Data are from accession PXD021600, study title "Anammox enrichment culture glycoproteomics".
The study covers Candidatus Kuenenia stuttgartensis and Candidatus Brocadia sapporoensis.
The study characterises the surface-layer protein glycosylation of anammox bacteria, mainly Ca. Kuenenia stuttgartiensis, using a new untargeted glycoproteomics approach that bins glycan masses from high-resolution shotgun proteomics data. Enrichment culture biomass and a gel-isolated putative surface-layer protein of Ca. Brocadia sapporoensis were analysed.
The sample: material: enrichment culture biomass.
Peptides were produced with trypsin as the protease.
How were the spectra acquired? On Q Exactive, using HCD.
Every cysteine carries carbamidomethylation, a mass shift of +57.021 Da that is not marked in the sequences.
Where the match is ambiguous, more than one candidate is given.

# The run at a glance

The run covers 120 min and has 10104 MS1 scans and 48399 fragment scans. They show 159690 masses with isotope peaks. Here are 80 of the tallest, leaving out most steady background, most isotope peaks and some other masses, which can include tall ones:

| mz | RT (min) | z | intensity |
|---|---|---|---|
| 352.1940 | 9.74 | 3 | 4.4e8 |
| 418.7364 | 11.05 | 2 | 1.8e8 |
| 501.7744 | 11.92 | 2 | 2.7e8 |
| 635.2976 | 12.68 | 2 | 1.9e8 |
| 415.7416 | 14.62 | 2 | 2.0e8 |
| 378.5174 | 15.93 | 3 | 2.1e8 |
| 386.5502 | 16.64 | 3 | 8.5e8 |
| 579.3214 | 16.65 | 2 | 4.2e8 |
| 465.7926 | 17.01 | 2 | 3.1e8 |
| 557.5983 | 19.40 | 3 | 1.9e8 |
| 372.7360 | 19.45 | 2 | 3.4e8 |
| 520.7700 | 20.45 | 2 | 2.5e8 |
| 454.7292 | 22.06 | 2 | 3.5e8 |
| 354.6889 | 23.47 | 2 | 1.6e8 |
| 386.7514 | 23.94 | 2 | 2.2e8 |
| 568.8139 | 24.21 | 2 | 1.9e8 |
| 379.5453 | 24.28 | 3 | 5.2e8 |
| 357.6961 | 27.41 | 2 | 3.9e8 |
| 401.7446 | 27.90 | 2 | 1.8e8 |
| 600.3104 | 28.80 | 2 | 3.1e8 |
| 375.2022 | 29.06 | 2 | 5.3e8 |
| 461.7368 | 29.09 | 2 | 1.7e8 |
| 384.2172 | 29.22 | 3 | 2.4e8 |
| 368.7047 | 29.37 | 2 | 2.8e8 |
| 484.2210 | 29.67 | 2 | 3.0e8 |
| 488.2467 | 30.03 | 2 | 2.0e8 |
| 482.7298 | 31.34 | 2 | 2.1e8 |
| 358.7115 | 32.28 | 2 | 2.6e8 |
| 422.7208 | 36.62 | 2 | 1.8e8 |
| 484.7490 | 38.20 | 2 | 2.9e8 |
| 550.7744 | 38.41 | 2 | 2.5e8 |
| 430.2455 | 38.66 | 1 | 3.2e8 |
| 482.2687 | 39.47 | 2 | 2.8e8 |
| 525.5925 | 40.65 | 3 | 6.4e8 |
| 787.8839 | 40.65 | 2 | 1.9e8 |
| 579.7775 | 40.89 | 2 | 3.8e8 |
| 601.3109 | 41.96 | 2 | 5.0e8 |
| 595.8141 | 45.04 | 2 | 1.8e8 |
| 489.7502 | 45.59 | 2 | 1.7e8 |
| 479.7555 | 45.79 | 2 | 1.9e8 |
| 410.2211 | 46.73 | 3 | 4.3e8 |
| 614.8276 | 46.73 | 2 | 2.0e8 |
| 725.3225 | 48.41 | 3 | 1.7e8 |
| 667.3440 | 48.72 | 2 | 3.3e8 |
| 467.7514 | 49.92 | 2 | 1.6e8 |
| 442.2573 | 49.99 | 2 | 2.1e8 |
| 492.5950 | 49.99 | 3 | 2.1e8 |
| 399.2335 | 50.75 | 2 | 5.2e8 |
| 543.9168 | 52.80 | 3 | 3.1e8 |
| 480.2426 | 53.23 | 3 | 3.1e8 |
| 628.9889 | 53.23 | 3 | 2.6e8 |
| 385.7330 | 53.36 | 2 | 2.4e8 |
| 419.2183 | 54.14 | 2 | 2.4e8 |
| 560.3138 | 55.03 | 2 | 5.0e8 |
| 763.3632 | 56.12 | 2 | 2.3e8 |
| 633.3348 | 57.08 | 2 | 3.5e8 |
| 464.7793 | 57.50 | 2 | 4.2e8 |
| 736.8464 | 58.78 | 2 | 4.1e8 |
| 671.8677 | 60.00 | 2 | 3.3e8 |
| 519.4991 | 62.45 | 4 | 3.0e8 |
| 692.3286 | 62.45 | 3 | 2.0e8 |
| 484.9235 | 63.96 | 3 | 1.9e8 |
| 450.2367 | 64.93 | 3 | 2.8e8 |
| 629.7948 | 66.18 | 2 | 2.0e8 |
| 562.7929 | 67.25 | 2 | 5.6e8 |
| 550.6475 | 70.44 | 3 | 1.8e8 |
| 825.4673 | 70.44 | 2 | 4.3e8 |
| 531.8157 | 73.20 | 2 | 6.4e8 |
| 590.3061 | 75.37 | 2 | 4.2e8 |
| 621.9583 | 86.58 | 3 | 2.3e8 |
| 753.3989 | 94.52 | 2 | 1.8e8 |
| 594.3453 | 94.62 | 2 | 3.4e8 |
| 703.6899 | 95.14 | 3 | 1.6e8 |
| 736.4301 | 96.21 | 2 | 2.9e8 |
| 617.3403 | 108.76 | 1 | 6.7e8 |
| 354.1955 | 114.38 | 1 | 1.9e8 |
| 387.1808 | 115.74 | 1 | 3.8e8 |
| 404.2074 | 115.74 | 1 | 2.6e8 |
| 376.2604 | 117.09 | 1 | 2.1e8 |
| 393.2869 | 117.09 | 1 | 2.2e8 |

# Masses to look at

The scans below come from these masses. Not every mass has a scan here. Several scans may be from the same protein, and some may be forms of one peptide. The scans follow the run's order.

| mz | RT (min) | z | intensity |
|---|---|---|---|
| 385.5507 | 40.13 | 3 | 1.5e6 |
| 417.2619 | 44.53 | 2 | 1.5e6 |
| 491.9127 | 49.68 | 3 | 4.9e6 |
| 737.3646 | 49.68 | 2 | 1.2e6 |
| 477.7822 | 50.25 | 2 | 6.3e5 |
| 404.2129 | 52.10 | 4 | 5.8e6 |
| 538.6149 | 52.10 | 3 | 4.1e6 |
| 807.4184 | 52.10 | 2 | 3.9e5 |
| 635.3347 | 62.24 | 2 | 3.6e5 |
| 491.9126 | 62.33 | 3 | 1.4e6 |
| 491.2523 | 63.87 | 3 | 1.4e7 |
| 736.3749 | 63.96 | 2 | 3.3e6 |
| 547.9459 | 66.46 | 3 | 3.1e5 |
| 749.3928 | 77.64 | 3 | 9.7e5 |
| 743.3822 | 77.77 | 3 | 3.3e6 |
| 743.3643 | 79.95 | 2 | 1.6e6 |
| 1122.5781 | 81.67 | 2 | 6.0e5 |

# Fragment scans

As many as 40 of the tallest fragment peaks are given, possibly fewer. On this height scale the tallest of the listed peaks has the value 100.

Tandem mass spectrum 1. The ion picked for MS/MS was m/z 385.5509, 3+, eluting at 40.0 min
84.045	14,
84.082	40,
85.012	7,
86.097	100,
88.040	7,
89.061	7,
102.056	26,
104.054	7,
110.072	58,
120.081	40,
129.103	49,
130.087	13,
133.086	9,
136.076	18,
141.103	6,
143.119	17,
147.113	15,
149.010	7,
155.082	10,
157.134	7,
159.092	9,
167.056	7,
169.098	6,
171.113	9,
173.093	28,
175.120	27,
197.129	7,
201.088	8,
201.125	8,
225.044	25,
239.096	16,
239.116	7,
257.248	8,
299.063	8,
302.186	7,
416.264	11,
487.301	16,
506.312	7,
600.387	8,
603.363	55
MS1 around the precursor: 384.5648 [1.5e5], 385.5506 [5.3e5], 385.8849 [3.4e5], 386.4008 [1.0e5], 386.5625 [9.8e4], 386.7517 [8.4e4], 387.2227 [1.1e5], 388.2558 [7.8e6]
What each peak is: y(1) +R at 175.120 | y(4) +AIF at 506.312 | y(5) +P at 603.363 | y(5) 2+ at 302.186 | b(2) +AE at 201.088 | a(2) at 173.093 | internal-PA-CO at 141.103 | internal-PA at 169.098 | internal-TH at 239.116 | immonium E-H2O at 84.045 | immonium L/I at 86.097 | immonium E at 102.056 | immonium H at 110.072 | immonium F at 120.081
Best match: AELTHPAIFR, probability 0.55
From: Putative PQQ biosynthesis protein C (pqqC, Q1PYI1, Kuenenia stuttgartiensis), if the peptide is right

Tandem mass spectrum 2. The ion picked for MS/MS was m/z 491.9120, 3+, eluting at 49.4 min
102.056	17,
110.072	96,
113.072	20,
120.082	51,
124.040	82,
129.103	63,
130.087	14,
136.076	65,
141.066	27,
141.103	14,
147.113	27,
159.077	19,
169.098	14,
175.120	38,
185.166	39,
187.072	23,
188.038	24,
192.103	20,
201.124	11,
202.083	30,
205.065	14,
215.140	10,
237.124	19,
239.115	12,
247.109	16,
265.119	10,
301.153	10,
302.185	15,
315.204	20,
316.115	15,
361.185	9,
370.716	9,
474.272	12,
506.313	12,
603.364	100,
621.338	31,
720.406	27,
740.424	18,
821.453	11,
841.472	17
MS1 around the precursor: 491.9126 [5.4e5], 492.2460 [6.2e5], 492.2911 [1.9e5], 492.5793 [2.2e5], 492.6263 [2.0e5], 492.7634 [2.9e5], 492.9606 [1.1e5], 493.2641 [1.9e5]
What each peak is: y(1) +R at 175.120 | y(4) +AIF at 506.313 | y(5) +P at 603.364 | y(5) 2+ at 302.185 | y(6) +H at 740.424 | y(6) 2+ at 370.716 | y(7) +T at 841.472 | b(2) +GM[+15.9949] at 205.065 | b(2)-CH4SO at 141.066 | internal-DAE at 316.115 | immonium E at 102.056 | immonium H at 110.072 | immonium F at 120.082
Best match: GM[+15.9949]DAELTHPAIFR, probability 0.99
From: Putative PQQ biosynthesis protein C (pqqC, Q1PYI1, Kuenenia stuttgartiensis)

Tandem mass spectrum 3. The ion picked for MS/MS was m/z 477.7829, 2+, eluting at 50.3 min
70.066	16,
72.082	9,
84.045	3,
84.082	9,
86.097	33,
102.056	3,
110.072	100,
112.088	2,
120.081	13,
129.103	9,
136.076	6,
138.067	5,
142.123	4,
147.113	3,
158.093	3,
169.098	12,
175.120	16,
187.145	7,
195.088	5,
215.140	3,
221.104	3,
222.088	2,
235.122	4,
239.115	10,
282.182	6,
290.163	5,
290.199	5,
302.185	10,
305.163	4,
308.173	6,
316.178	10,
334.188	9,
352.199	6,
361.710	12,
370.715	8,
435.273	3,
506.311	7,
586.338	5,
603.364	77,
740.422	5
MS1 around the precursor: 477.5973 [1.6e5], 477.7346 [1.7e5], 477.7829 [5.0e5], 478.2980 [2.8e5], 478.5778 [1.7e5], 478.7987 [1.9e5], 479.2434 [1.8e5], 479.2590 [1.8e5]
Against scan 2, this peptide measures about 519.16 Da lighter. Shared peaks include that scan's y(1), y(4), y(5), y(5) 2+, y(6) and y(6) 2+.
What each peak is: y(1) +R at 175.120 | y(3) +IF at 435.273 | y(4) +A at 506.311 | y(5) +P at 603.364 | y(5) 2+ at 302.185 | y(6) +H at 740.422 | y(6) 2+ at 370.715 | b(2) +LT at 215.140 | b(3) +H at 352.199 | y(1)-NH3 at 158.093 | y(2)-NH3 at 305.163 | y(5)-NH3 at 586.338 | b(3)-H2O at 334.188 | a(2) at 187.145 | internal-PA at 169.098 | internal-TH-H2O at 221.104 | internal-HP at 235.122 | internal-TH at 239.115 | internal-PAI at 282.182 | immonium P at 70.066 | immonium L/I at 86.097 | immonium H at 110.072 | immonium R-NH3 at 112.088 | immonium F at 120.081
Best match: LTHPAIFR, probability 0.99
From: Putative PQQ biosynthesis protein C (pqqC, Q1PYI1, Kuenenia stuttgartiensis)

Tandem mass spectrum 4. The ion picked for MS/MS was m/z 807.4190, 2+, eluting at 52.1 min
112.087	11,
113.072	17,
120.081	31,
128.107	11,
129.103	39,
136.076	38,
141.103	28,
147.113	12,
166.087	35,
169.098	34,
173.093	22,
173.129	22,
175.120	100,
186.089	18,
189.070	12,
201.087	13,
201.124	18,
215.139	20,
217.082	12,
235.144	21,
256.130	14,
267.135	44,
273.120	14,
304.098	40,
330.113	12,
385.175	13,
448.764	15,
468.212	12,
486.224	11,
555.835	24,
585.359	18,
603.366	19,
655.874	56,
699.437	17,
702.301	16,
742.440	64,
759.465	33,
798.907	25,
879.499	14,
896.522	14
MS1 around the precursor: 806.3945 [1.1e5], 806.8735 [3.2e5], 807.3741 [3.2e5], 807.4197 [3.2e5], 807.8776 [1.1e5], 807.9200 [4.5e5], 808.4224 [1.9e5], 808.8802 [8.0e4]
What each peak is: y(1) +R at 175.120 | y(6) at 759.465 | y(7) +H at 896.522 | y(7) 2+ at 448.764 | y(9) 2+ +LT at 555.835 | y(11) 2+ +AE at 655.874 | b(2) +GM at 189.070 | b(3) +D at 304.098 | y(6)-NH3 at 742.440 | y(7)-NH3 at 879.499 | precursor-NH3 2+ at 798.907 | internal-PA-CO at 141.103 | internal-PA at 169.098 | internal-AE-CO at 173.093 | internal-AE at 201.087 | internal-LT at 215.139 | immonium R-NH3 at 112.087 | immonium F at 120.081
Best match: GMDAELTHPAIFRR, probability 0.90
From: Putative PQQ biosynthesis protein C (pqqC, Q1PYI1, Kuenenia stuttgartiensis)

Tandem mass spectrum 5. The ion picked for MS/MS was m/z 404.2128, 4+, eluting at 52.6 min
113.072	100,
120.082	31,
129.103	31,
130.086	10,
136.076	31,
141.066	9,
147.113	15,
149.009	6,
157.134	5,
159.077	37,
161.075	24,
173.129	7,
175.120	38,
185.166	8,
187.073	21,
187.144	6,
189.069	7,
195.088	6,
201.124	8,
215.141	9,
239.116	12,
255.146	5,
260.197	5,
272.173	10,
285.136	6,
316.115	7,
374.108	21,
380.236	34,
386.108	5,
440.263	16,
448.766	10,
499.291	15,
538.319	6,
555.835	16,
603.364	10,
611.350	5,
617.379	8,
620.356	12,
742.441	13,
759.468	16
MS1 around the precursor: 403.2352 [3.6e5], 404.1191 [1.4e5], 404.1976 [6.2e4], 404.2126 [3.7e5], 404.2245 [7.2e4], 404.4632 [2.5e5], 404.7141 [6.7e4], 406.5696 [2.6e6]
The same neutral mass as scan 4, in a different charge state and at about the same time. Recurring here: scan 4's b(2), y(1), y(6), y(7) 2+ and y(9) 2+.
What each peak is: y(1) +R at 175.120 | y(6) at 759.468 | y(6) 2+ at 380.236 | y(7) 2+ +H at 448.766 | y(8) 2+ +T at 499.291 | y(9) 2+ +L at 555.835 | y(10) 2+ +E at 620.356 | b(2) +GM at 189.069 | y(6)-NH3 at 742.441 | y(10)-H2O 2+ at 611.350 | a(2) at 161.075 | internal-DAE at 316.115 | immonium F at 120.082
Best match: GMDAELTHPAIFRR, probability 0.99
From: Putative PQQ biosynthesis protein C (pqqC, Q1PYI1, Kuenenia stuttgartiensis)

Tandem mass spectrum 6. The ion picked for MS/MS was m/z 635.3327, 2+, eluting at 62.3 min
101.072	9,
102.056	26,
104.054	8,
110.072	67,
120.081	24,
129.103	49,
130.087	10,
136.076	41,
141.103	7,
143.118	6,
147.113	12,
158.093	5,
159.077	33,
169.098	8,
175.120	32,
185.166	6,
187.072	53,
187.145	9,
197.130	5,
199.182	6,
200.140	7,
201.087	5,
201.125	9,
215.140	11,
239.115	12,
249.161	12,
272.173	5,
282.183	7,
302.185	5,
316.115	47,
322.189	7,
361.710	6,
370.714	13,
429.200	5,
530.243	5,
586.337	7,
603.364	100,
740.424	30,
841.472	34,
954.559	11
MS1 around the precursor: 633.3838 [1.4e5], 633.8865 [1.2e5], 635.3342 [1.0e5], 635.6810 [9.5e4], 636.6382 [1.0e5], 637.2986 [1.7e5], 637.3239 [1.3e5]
Relative to scan 3, this peptide measures about 315.10 Da heavier. Recurring here: scan 3's y(1), y(5), y(5) 2+, y(6) and y(6) 2+. Moved by the same mass: scan 3's b(2) to 530.243 (b(5) here).
What each peak is: y(1) +R at 175.120 | y(2) +F at 322.189 | y(5) +PAI at 603.364 | y(5) 2+ at 302.185 | y(6) +H at 740.424 | y(6) 2+ at 370.714 | y(7) +T at 841.472 | y(8) +L at 954.559 | b(2) +DA at 187.072 | b(3) +E at 316.115 | b(4) +L at 429.200 | b(5) +T at 530.243 | y(1)-NH3 at 158.093 | y(5)-NH3 at 586.337 | a(2) at 159.077 | internal-PA-CO at 141.103 | internal-PA at 169.098 | internal-LT-CO at 187.145 | internal-LT-H2O at 197.130 | internal-AE at 201.087 | internal-LT at 215.140 | internal-TH at 239.115 | internal-PAI at 282.183 | immonium E at 102.056 | immonium H at 110.072 | immonium F at 120.081
Best match: DAELTHPAIFR, probability 0.99
From: Putative PQQ biosynthesis protein C (pqqC, Q1PYI1, Kuenenia stuttgartiensis)

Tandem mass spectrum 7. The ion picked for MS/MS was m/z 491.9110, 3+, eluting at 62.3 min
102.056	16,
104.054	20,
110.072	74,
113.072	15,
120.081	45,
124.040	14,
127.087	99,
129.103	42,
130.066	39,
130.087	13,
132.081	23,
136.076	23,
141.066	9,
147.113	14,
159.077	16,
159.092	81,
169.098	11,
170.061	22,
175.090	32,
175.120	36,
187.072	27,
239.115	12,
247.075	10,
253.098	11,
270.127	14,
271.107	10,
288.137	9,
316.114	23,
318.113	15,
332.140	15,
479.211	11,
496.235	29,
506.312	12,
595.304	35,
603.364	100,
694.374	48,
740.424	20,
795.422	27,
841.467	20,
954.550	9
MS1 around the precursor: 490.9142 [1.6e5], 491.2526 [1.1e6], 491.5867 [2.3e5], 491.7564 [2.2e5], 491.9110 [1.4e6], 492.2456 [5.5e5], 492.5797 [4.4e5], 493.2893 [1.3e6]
Same precursor as scan 2, but 13 min later. The peaks in common include scan 2's y(1), y(4), y(5), y(6) and y(7).
What each peak is: y(1) +R at 175.120 | y(4) +AIF at 506.312 | y(5) +P at 603.364 | y(6) +H at 740.424 | y(7) +T at 841.467 | y(8) +L at 954.550 | b(2)-CH4SO at 141.066 | internal-DAE at 316.114 | immonium E at 102.056 | immonium M at 104.054 | immonium H at 110.072 | immonium F at 120.081
Best match: GM[+15.9949]DAELTHPAIFR, probability 0.99
From: Putative PQQ biosynthesis protein C (pqqC, Q1PYI1, Kuenenia stuttgartiensis)

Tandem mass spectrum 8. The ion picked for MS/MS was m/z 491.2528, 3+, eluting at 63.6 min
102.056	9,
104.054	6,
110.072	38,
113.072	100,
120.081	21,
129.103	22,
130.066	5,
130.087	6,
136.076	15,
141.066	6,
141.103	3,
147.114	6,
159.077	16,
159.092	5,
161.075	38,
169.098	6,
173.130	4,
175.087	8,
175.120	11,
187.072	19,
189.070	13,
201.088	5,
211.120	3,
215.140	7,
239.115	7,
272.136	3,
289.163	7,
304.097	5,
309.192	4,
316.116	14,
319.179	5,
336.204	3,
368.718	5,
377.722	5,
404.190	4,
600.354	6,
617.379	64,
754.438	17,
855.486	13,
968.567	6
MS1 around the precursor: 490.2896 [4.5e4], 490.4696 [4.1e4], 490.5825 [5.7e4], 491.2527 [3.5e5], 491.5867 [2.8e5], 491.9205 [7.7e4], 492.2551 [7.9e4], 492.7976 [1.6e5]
Against scan 5, this peptide measures about 142.09 Da lighter. Recurring here: scan 5's b(2). Moved by the same mass, divided by the ion's charge: scan 5's y(6) to 617.379 (y(5) here), y(6) 2+ to 309.192 (y(5) 2+ here), y(7) 2+ to 377.722 (y(6) 2+ here).
What each peak is: y(2) +FR[+14.0157] at 336.204 | y(5) +PAI at 617.379 | y(5) 2+ at 309.192 | y(6) +H at 754.438 | y(6) 2+ at 377.722 | y(7) +T at 855.486 | y(8) +L at 968.567 | b(2) +GM at 189.070 | b(3) +D at 304.097 | y(2)-NH3 at 319.179 | y(5)-NH3 at 600.354 | a(2) at 161.075 | internal-PA-CO at 141.103 | internal-DA-CO at 159.077 | internal-PA at 169.098 | internal-DA at 187.072 | internal-AE at 201.088 | internal-TH-CO at 211.120 | internal-LT at 215.140 | internal-TH at 239.115 | internal-DAE at 316.116 | immonium E at 102.056 | immonium M at 104.054 | immonium H at 110.072 | immonium F at 120.081
Best match: GMDAELTHPAIFR[+14.0157], probability 0.60
From: Putative PQQ biosynthesis protein C (pqqC, Q1PYI1, Kuenenia stuttgartiensis), if the peptide is right

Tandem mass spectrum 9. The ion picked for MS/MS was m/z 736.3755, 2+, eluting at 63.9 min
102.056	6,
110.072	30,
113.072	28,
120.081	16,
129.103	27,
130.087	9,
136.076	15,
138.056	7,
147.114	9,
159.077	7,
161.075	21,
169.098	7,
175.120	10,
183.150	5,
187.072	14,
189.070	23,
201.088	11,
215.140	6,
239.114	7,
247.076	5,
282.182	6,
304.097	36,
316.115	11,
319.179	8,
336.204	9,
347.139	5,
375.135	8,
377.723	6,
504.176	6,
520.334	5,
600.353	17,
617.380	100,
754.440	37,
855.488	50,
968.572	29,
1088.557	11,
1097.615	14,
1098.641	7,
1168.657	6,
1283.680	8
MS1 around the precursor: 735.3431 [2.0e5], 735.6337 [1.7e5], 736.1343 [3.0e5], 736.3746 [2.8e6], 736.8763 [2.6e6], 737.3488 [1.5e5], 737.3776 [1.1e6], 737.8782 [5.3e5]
Relative to scan 5, the neutral mass is about 142.09 Da lighter. Shared peaks include that scan's b(2). Moved by the same mass, divided by the ion's charge: scan 5's y(6) to 617.380 (y(5) here), y(7) 2+ to 377.723 (y(6) 2+ here).
What each peak is: y(2) +FR[+14.0157] at 336.204 | y(5) +PAI at 617.380 | y(6) +H at 754.440 | y(6) 2+ at 377.723 | y(7) +T at 855.488 | y(8) +L at 968.572 | y(9) +E at 1097.615 | y(10) +A at 1168.657 | y(11) +D at 1283.680 | b(2) +GM at 189.070 | b(3) +D at 304.097 | b(4) +A at 375.135 | b(5) +E at 504.176 | y(2)-NH3 at 319.179 | y(5)-NH3 at 600.353 | a(2) at 161.075 | a(4) at 347.139 | internal-DA-CO at 159.077 | internal-PA at 169.098 | internal-DA at 187.072 | internal-AE at 201.088 | internal-LT at 215.140 | internal-TH at 239.114 | internal-MD at 247.076 | internal-PAI at 282.182 | internal-DAE at 316.115 | immonium E at 102.056 | immonium H at 110.072 | immonium F at 120.081
Best match: GMDAELTHPAIFR[+14.0157], probability 0.55
From: Putative PQQ biosynthesis protein C (pqqC, Q1PYI1, Kuenenia stuttgartiensis), if the peptide is right

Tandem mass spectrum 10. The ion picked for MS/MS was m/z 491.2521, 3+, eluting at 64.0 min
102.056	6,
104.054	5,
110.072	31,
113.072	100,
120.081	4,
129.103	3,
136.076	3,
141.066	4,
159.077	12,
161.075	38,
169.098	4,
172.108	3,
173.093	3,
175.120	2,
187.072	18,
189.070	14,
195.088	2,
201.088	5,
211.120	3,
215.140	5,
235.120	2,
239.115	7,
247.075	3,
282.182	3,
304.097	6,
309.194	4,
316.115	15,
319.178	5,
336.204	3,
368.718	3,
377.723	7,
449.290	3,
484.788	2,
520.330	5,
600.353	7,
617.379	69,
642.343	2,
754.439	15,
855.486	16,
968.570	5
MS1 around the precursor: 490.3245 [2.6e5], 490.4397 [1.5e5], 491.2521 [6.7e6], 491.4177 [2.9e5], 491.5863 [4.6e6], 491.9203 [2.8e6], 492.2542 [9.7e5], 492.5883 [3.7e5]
Against scan 5, this peptide measures about 142.09 Da lighter. Recurring here: that scan's b(2). Shifted by that mass, divided by the ion's charge: scan 5's y(6) to 617.379 (y(5) here), y(6) 2+ to 309.194 (y(5) 2+ here), y(7) 2+ to 377.723 (y(6) 2+ here), y(9) 2+ to 484.788 (y(8) 2+ here).
What each peak is: y(2) +FR[+14.0157] at 336.204 | y(3) +I at 449.290 | y(4) +A at 520.330 | y(5) +P at 617.379 | y(5) 2+ at 309.194 | y(6) +H at 754.439 | y(6) 2+ at 377.723 | y(7) +T at 855.486 | y(8) +L at 968.570 | y(8) 2+ at 484.788 | y(11) 2+ +DAE at 642.343 | b(2) +GM at 189.070 | b(3) +D at 304.097 | y(1)-NH3 at 172.108 | y(2)-NH3 at 319.178 | y(5)-NH3 at 600.353 | a(2) at 161.075 | internal-DA-CO at 159.077 | internal-PA at 169.098 | internal-AE-CO at 173.093 | internal-DA at 187.072 | internal-AE at 201.088 | internal-TH-CO at 211.120 | internal-LT at 215.140 | internal-HP at 235.120 | internal-TH at 239.115 | internal-MD at 247.075 | internal-PAI at 282.182 | internal-DAE at 316.115 | immonium E at 102.056 | immonium M at 104.054 | immonium H at 110.072 | immonium F at 120.081
Best match: GMDAELTHPAIFR[+14.0157], probability 0.85
From: Putative PQQ biosynthesis protein C (pqqC, Q1PYI1, Kuenenia stuttgartiensis)

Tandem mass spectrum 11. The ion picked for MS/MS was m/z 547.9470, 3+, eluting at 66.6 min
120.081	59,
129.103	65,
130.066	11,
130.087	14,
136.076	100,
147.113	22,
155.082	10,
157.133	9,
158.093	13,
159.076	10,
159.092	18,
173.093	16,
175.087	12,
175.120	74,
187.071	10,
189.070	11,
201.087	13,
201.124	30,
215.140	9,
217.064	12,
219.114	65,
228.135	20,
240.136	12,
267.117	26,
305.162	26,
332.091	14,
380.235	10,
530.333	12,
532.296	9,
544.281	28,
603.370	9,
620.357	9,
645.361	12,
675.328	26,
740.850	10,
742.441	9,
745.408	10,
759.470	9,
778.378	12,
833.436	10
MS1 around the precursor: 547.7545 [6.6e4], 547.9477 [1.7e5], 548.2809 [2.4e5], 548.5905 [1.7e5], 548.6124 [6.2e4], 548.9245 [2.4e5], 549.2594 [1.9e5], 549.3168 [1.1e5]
What each peak is: y(1) +R at 175.120 | y(6) at 759.470 | y(6) 2+ at 380.235 | y(10) 2+ at 620.357 | b(2) +[+27.9949]-GM at 217.064 | b(3) +D at 332.091 | y(1)-NH3 at 158.093 | y(6)-NH3 at 742.441 | a(2) at 189.070 | immonium F at 120.081
Best match: [+27.9949]-GMDAELTHPAIFRR, probability 0.40
From: Putative PQQ biosynthesis protein C (pqqC, Q1PYI1, Kuenenia stuttgartiensis), if the peptide is right

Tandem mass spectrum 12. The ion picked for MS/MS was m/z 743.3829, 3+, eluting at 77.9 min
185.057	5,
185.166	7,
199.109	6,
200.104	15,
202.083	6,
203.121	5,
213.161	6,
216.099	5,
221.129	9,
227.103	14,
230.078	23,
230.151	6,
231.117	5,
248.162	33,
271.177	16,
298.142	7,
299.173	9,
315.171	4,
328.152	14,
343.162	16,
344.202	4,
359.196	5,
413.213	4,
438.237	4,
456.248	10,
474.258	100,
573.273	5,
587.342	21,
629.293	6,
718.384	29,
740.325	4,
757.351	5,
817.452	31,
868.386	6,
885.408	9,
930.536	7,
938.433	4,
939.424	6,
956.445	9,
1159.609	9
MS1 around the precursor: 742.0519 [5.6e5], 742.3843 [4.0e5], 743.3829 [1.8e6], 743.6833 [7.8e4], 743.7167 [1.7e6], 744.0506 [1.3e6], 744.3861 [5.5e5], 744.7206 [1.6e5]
What each peak is: y(2) +TK at 248.162 | y(4) +PE at 474.258 | y(5) +L at 587.342 | y(6) +M at 718.384 | y(7) +V at 817.452 | y(8) +I at 930.536 | y(10) +NN[+0.9840] at 1159.609 | b(3) +AAG at 200.104 | b(4) +V at 299.173 | b(5) +N at 413.213 | b(7) +TD at 629.293 | b(8) +Q at 757.351 | b(9) +Q at 885.408 | b(10) +A at 956.445 | y(2)-H2O at 230.151 | y(3)-H2O at 359.196 | y(4)-H2O at 456.248 | b(8)-NH3 at 740.325 | b(9)-NH3 at 868.386 | b(10)-H2O at 938.433 | b(10)-NH3 at 939.424 | a(4) at 271.177 | internal-IV-CO at 185.166 | internal-PE-CO at 199.109 | internal-NN[+0.9840]-CO at 202.083 | internal-VM-CO at 203.121 | internal-IV at 213.161 | internal-NT at 216.099 | internal-PE at 227.103 | internal-NN[+0.9840] at 230.078 | internal-VM at 231.117 | internal-PET at 328.152 | internal-LNN[+0.9840] at 343.162 | internal-IVM at 344.202
Best match: AAGVNTDQQALNN[+0.9840]IVMLPETK, probability 0.50; alternatively AAGVNTDQQALN[+0.9840]NIVMLPETK, probability 0.50
From: Putative PQQ biosynthesis protein C (pqqC, Q1PYI1, Kuenenia stuttgartiensis)

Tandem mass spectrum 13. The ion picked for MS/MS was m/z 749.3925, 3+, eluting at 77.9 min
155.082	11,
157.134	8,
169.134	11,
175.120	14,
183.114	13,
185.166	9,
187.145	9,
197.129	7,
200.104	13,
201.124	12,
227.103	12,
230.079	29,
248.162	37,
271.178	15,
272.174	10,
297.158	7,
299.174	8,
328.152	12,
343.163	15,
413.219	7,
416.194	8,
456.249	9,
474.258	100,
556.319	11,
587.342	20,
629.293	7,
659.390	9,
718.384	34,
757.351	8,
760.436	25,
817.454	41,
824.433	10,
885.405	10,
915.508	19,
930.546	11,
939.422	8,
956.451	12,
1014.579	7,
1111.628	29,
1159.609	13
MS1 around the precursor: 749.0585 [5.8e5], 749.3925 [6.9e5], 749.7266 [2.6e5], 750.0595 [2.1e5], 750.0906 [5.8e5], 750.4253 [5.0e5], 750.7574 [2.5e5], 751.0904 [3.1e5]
What each peak is: y(2) +TK at 248.162 | y(4) +PE at 474.258 | y(5) +L at 587.342 | b(3) +AAG at 200.104 | b(4) +V at 299.174 | b(5) +N at 413.219 | b(7) +TD at 629.293 | b(8) +Q at 757.351 | b(9) +Q at 885.405 | b(10) +A at 956.451 | y(4)-H2O at 456.249 | b(10)-NH3 at 939.422 | a(4) at 271.178 | internal-PET at 328.152
Best match: AAGVNTDQQALNNIVM[+15.9949]LPETK picked at isotope +3, probability 0.95
From: Putative PQQ biosynthesis protein C (pqqC, Q1PYI1, Kuenenia stuttgartiensis)

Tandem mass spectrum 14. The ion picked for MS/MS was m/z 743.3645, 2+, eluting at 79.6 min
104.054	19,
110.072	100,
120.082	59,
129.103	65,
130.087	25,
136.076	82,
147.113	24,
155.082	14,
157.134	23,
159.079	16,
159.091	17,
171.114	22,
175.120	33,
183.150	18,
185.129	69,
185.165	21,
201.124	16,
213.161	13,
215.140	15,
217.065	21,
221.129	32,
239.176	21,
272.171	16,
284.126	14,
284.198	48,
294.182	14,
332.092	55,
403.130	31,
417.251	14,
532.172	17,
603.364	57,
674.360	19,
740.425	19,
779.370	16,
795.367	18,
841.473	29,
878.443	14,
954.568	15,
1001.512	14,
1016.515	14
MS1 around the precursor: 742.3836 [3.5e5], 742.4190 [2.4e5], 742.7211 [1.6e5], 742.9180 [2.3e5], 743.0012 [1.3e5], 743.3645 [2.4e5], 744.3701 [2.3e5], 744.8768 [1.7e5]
Against scan 2, the neutral mass is about 12.00 Da heavier. Shared peaks include scan 2's y(1), y(5), y(6) and y(7). Moved by the same mass: scan 2's b(2) to 217.065.
What each peak is: y(1) +R at 175.120 | y(5) at 603.364 | y(6) +H at 740.425 | y(7) +T at 841.473 | b(2) +[+27.9949]-GM at 217.065 | b(3) +D at 332.092 | b(4) +A at 403.130 | b(5) +E at 532.172 | immonium M at 104.054 | immonium H at 110.072 | immonium F at 120.082
Best match: [+27.9949]-GMDAELTHPAIFR, probability 0.85
From: Putative PQQ biosynthesis protein C (pqqC, Q1PYI1, Kuenenia stuttgartiensis)

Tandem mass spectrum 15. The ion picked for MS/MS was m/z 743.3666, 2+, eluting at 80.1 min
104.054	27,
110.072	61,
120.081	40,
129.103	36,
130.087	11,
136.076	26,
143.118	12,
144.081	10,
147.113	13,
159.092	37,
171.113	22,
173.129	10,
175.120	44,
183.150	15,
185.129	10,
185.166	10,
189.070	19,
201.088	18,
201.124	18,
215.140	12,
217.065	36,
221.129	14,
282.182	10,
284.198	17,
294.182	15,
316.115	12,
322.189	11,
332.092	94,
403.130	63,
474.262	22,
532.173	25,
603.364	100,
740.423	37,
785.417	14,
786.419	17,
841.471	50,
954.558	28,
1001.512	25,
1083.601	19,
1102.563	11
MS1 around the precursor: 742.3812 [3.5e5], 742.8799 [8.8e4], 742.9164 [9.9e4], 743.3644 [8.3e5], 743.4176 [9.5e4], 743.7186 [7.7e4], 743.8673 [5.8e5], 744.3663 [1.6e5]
Same precursor as scan 14 and at about the same time. Shared peaks include that scan's b(2), b(3), b(4), b(5), y(1), y(5), y(6) and y(7).
What each peak is: y(1) +R at 175.120 | y(2) +F at 322.189 | y(5) +PAI at 603.364 | y(6) +H at 740.423 | y(7) +T at 841.471 | y(8) +L at 954.558 | y(9) +E at 1083.601 | b(2) +[+27.9949]-GM at 217.065 | b(3) +D at 332.092 | b(4) +A at 403.130 | b(5) +E at 532.173 | a(2) at 189.070 | internal-AI at 185.129 | internal-AE at 201.088 | internal-LT at 215.140 | internal-PAI at 282.182 | internal-DAE at 316.115 | immonium M at 104.054 | immonium H at 110.072 | immonium F at 120.081
Best match: [+27.9949]-GMDAELTHPAIFR, probability 0.85
From: Putative PQQ biosynthesis protein C (pqqC, Q1PYI1, Kuenenia stuttgartiensis)

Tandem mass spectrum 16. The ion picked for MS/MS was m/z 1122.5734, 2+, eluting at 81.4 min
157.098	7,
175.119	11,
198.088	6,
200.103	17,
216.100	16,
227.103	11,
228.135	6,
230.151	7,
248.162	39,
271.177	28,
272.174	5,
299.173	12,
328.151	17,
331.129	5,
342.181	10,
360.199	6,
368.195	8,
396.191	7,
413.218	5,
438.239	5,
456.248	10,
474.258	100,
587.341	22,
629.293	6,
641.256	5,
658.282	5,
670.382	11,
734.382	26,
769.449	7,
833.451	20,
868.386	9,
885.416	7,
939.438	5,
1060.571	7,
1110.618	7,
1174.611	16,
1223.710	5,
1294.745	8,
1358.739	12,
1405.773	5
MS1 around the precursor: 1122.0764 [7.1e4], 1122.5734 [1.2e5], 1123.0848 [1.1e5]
What each peak is: y(2) +TK at 248.162 | y(4) +PE at 474.258 | y(5) +L at 587.341 | y(6) +M[+15.9949] at 734.382 | y(7) +V at 833.451 | y(9) +NI at 1060.571 | y(10) +N at 1174.611 | y(12) +AL at 1358.739 | b(3) +AAG at 200.103 | b(4) +V at 299.173 | b(5) +N at 413.218 | b(7) +TD at 629.293 | b(9) +QQ at 885.416 | y(2)-H2O at 230.151 | y(4)-H2O at 456.248 | y(6)-CH4SO at 670.382 | y(7)-CH4SO at 769.449 | y(10)-CH4SO at 1110.618 | y(11)-CH4SO at 1223.710 | y(12)-CH4SO at 1294.745 | b(5)-NH3 at 396.191 | b(9)-NH3 at 868.386 | a(4) at 271.177 | internal-GV at 157.098 | internal-NT-H2O at 198.088 | internal-NT at 216.100 | internal-PE at 227.103 | internal-LN at 228.135 | internal-PET at 328.151 | internal-NTD at 331.129 | internal-LNN at 342.181 | internal-IVM[+15.9949] at 360.199
Best match: AAGVNTDQQALNNIVM[+15.9949]LPETK picked at isotope +1, probability 0.98
From: Putative PQQ biosynthesis protein C (pqqC, Q1PYI1, Kuenenia stuttgartiensis)

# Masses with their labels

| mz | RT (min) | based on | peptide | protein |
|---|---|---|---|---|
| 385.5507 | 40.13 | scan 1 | AELTHPAIFR (uncertain) | pqqC, if the peptide is right |
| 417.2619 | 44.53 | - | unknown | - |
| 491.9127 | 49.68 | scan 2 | GM[+15.9949]DAELTHPAIFR | pqqC |
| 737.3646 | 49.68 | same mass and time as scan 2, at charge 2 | GM[+15.9949]DAELTHPAIFR | pqqC |
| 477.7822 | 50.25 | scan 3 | LTHPAIFR | pqqC |
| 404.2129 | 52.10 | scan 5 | GMDAELTHPAIFRR | pqqC |
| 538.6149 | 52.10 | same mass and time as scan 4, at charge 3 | GMDAELTHPAIFRR | pqqC |
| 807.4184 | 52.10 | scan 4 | GMDAELTHPAIFRR | pqqC |
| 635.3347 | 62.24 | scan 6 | DAELTHPAIFR | pqqC |
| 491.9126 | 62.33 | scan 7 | GM[+15.9949]DAELTHPAIFR | pqqC |
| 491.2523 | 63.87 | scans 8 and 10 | GMDAELTHPAIFR[+14.0157] | pqqC |
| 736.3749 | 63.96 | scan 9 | GMDAELTHPAIFR[+14.0157] (uncertain) | pqqC, if the peptide is right |
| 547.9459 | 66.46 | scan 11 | [+27.9949]-GMDAELTHPAIFRR (only a guess) | pqqC, if the peptide is right |
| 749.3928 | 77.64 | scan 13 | AAGVNTDQQALNNIVM[+15.9949]LPETK picked at isotope +3 | pqqC |
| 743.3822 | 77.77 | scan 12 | AAGVNTDQQALNN[+0.9840]IVMLPETK (site uncertain) | pqqC |
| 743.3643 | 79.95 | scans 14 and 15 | [+27.9949]-GMDAELTHPAIFR | pqqC |
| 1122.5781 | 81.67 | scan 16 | AAGVNTDQQALNNIVM[+15.9949]LPETK picked at isotope +1 | pqqC |

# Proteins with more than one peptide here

- Scans 2, 3, 4, 5, 6, 7, 10, 12, 13, 14, 15 and 16: 5 peptides of Putative PQQ biosynthesis protein C (pqqC, Q1PYI1, Kuenenia stuttgartiensis). These scans cover residues 91-104 and 108-128 of its 236 residues. Scans 1, 8, 9 and 11 may belong here too.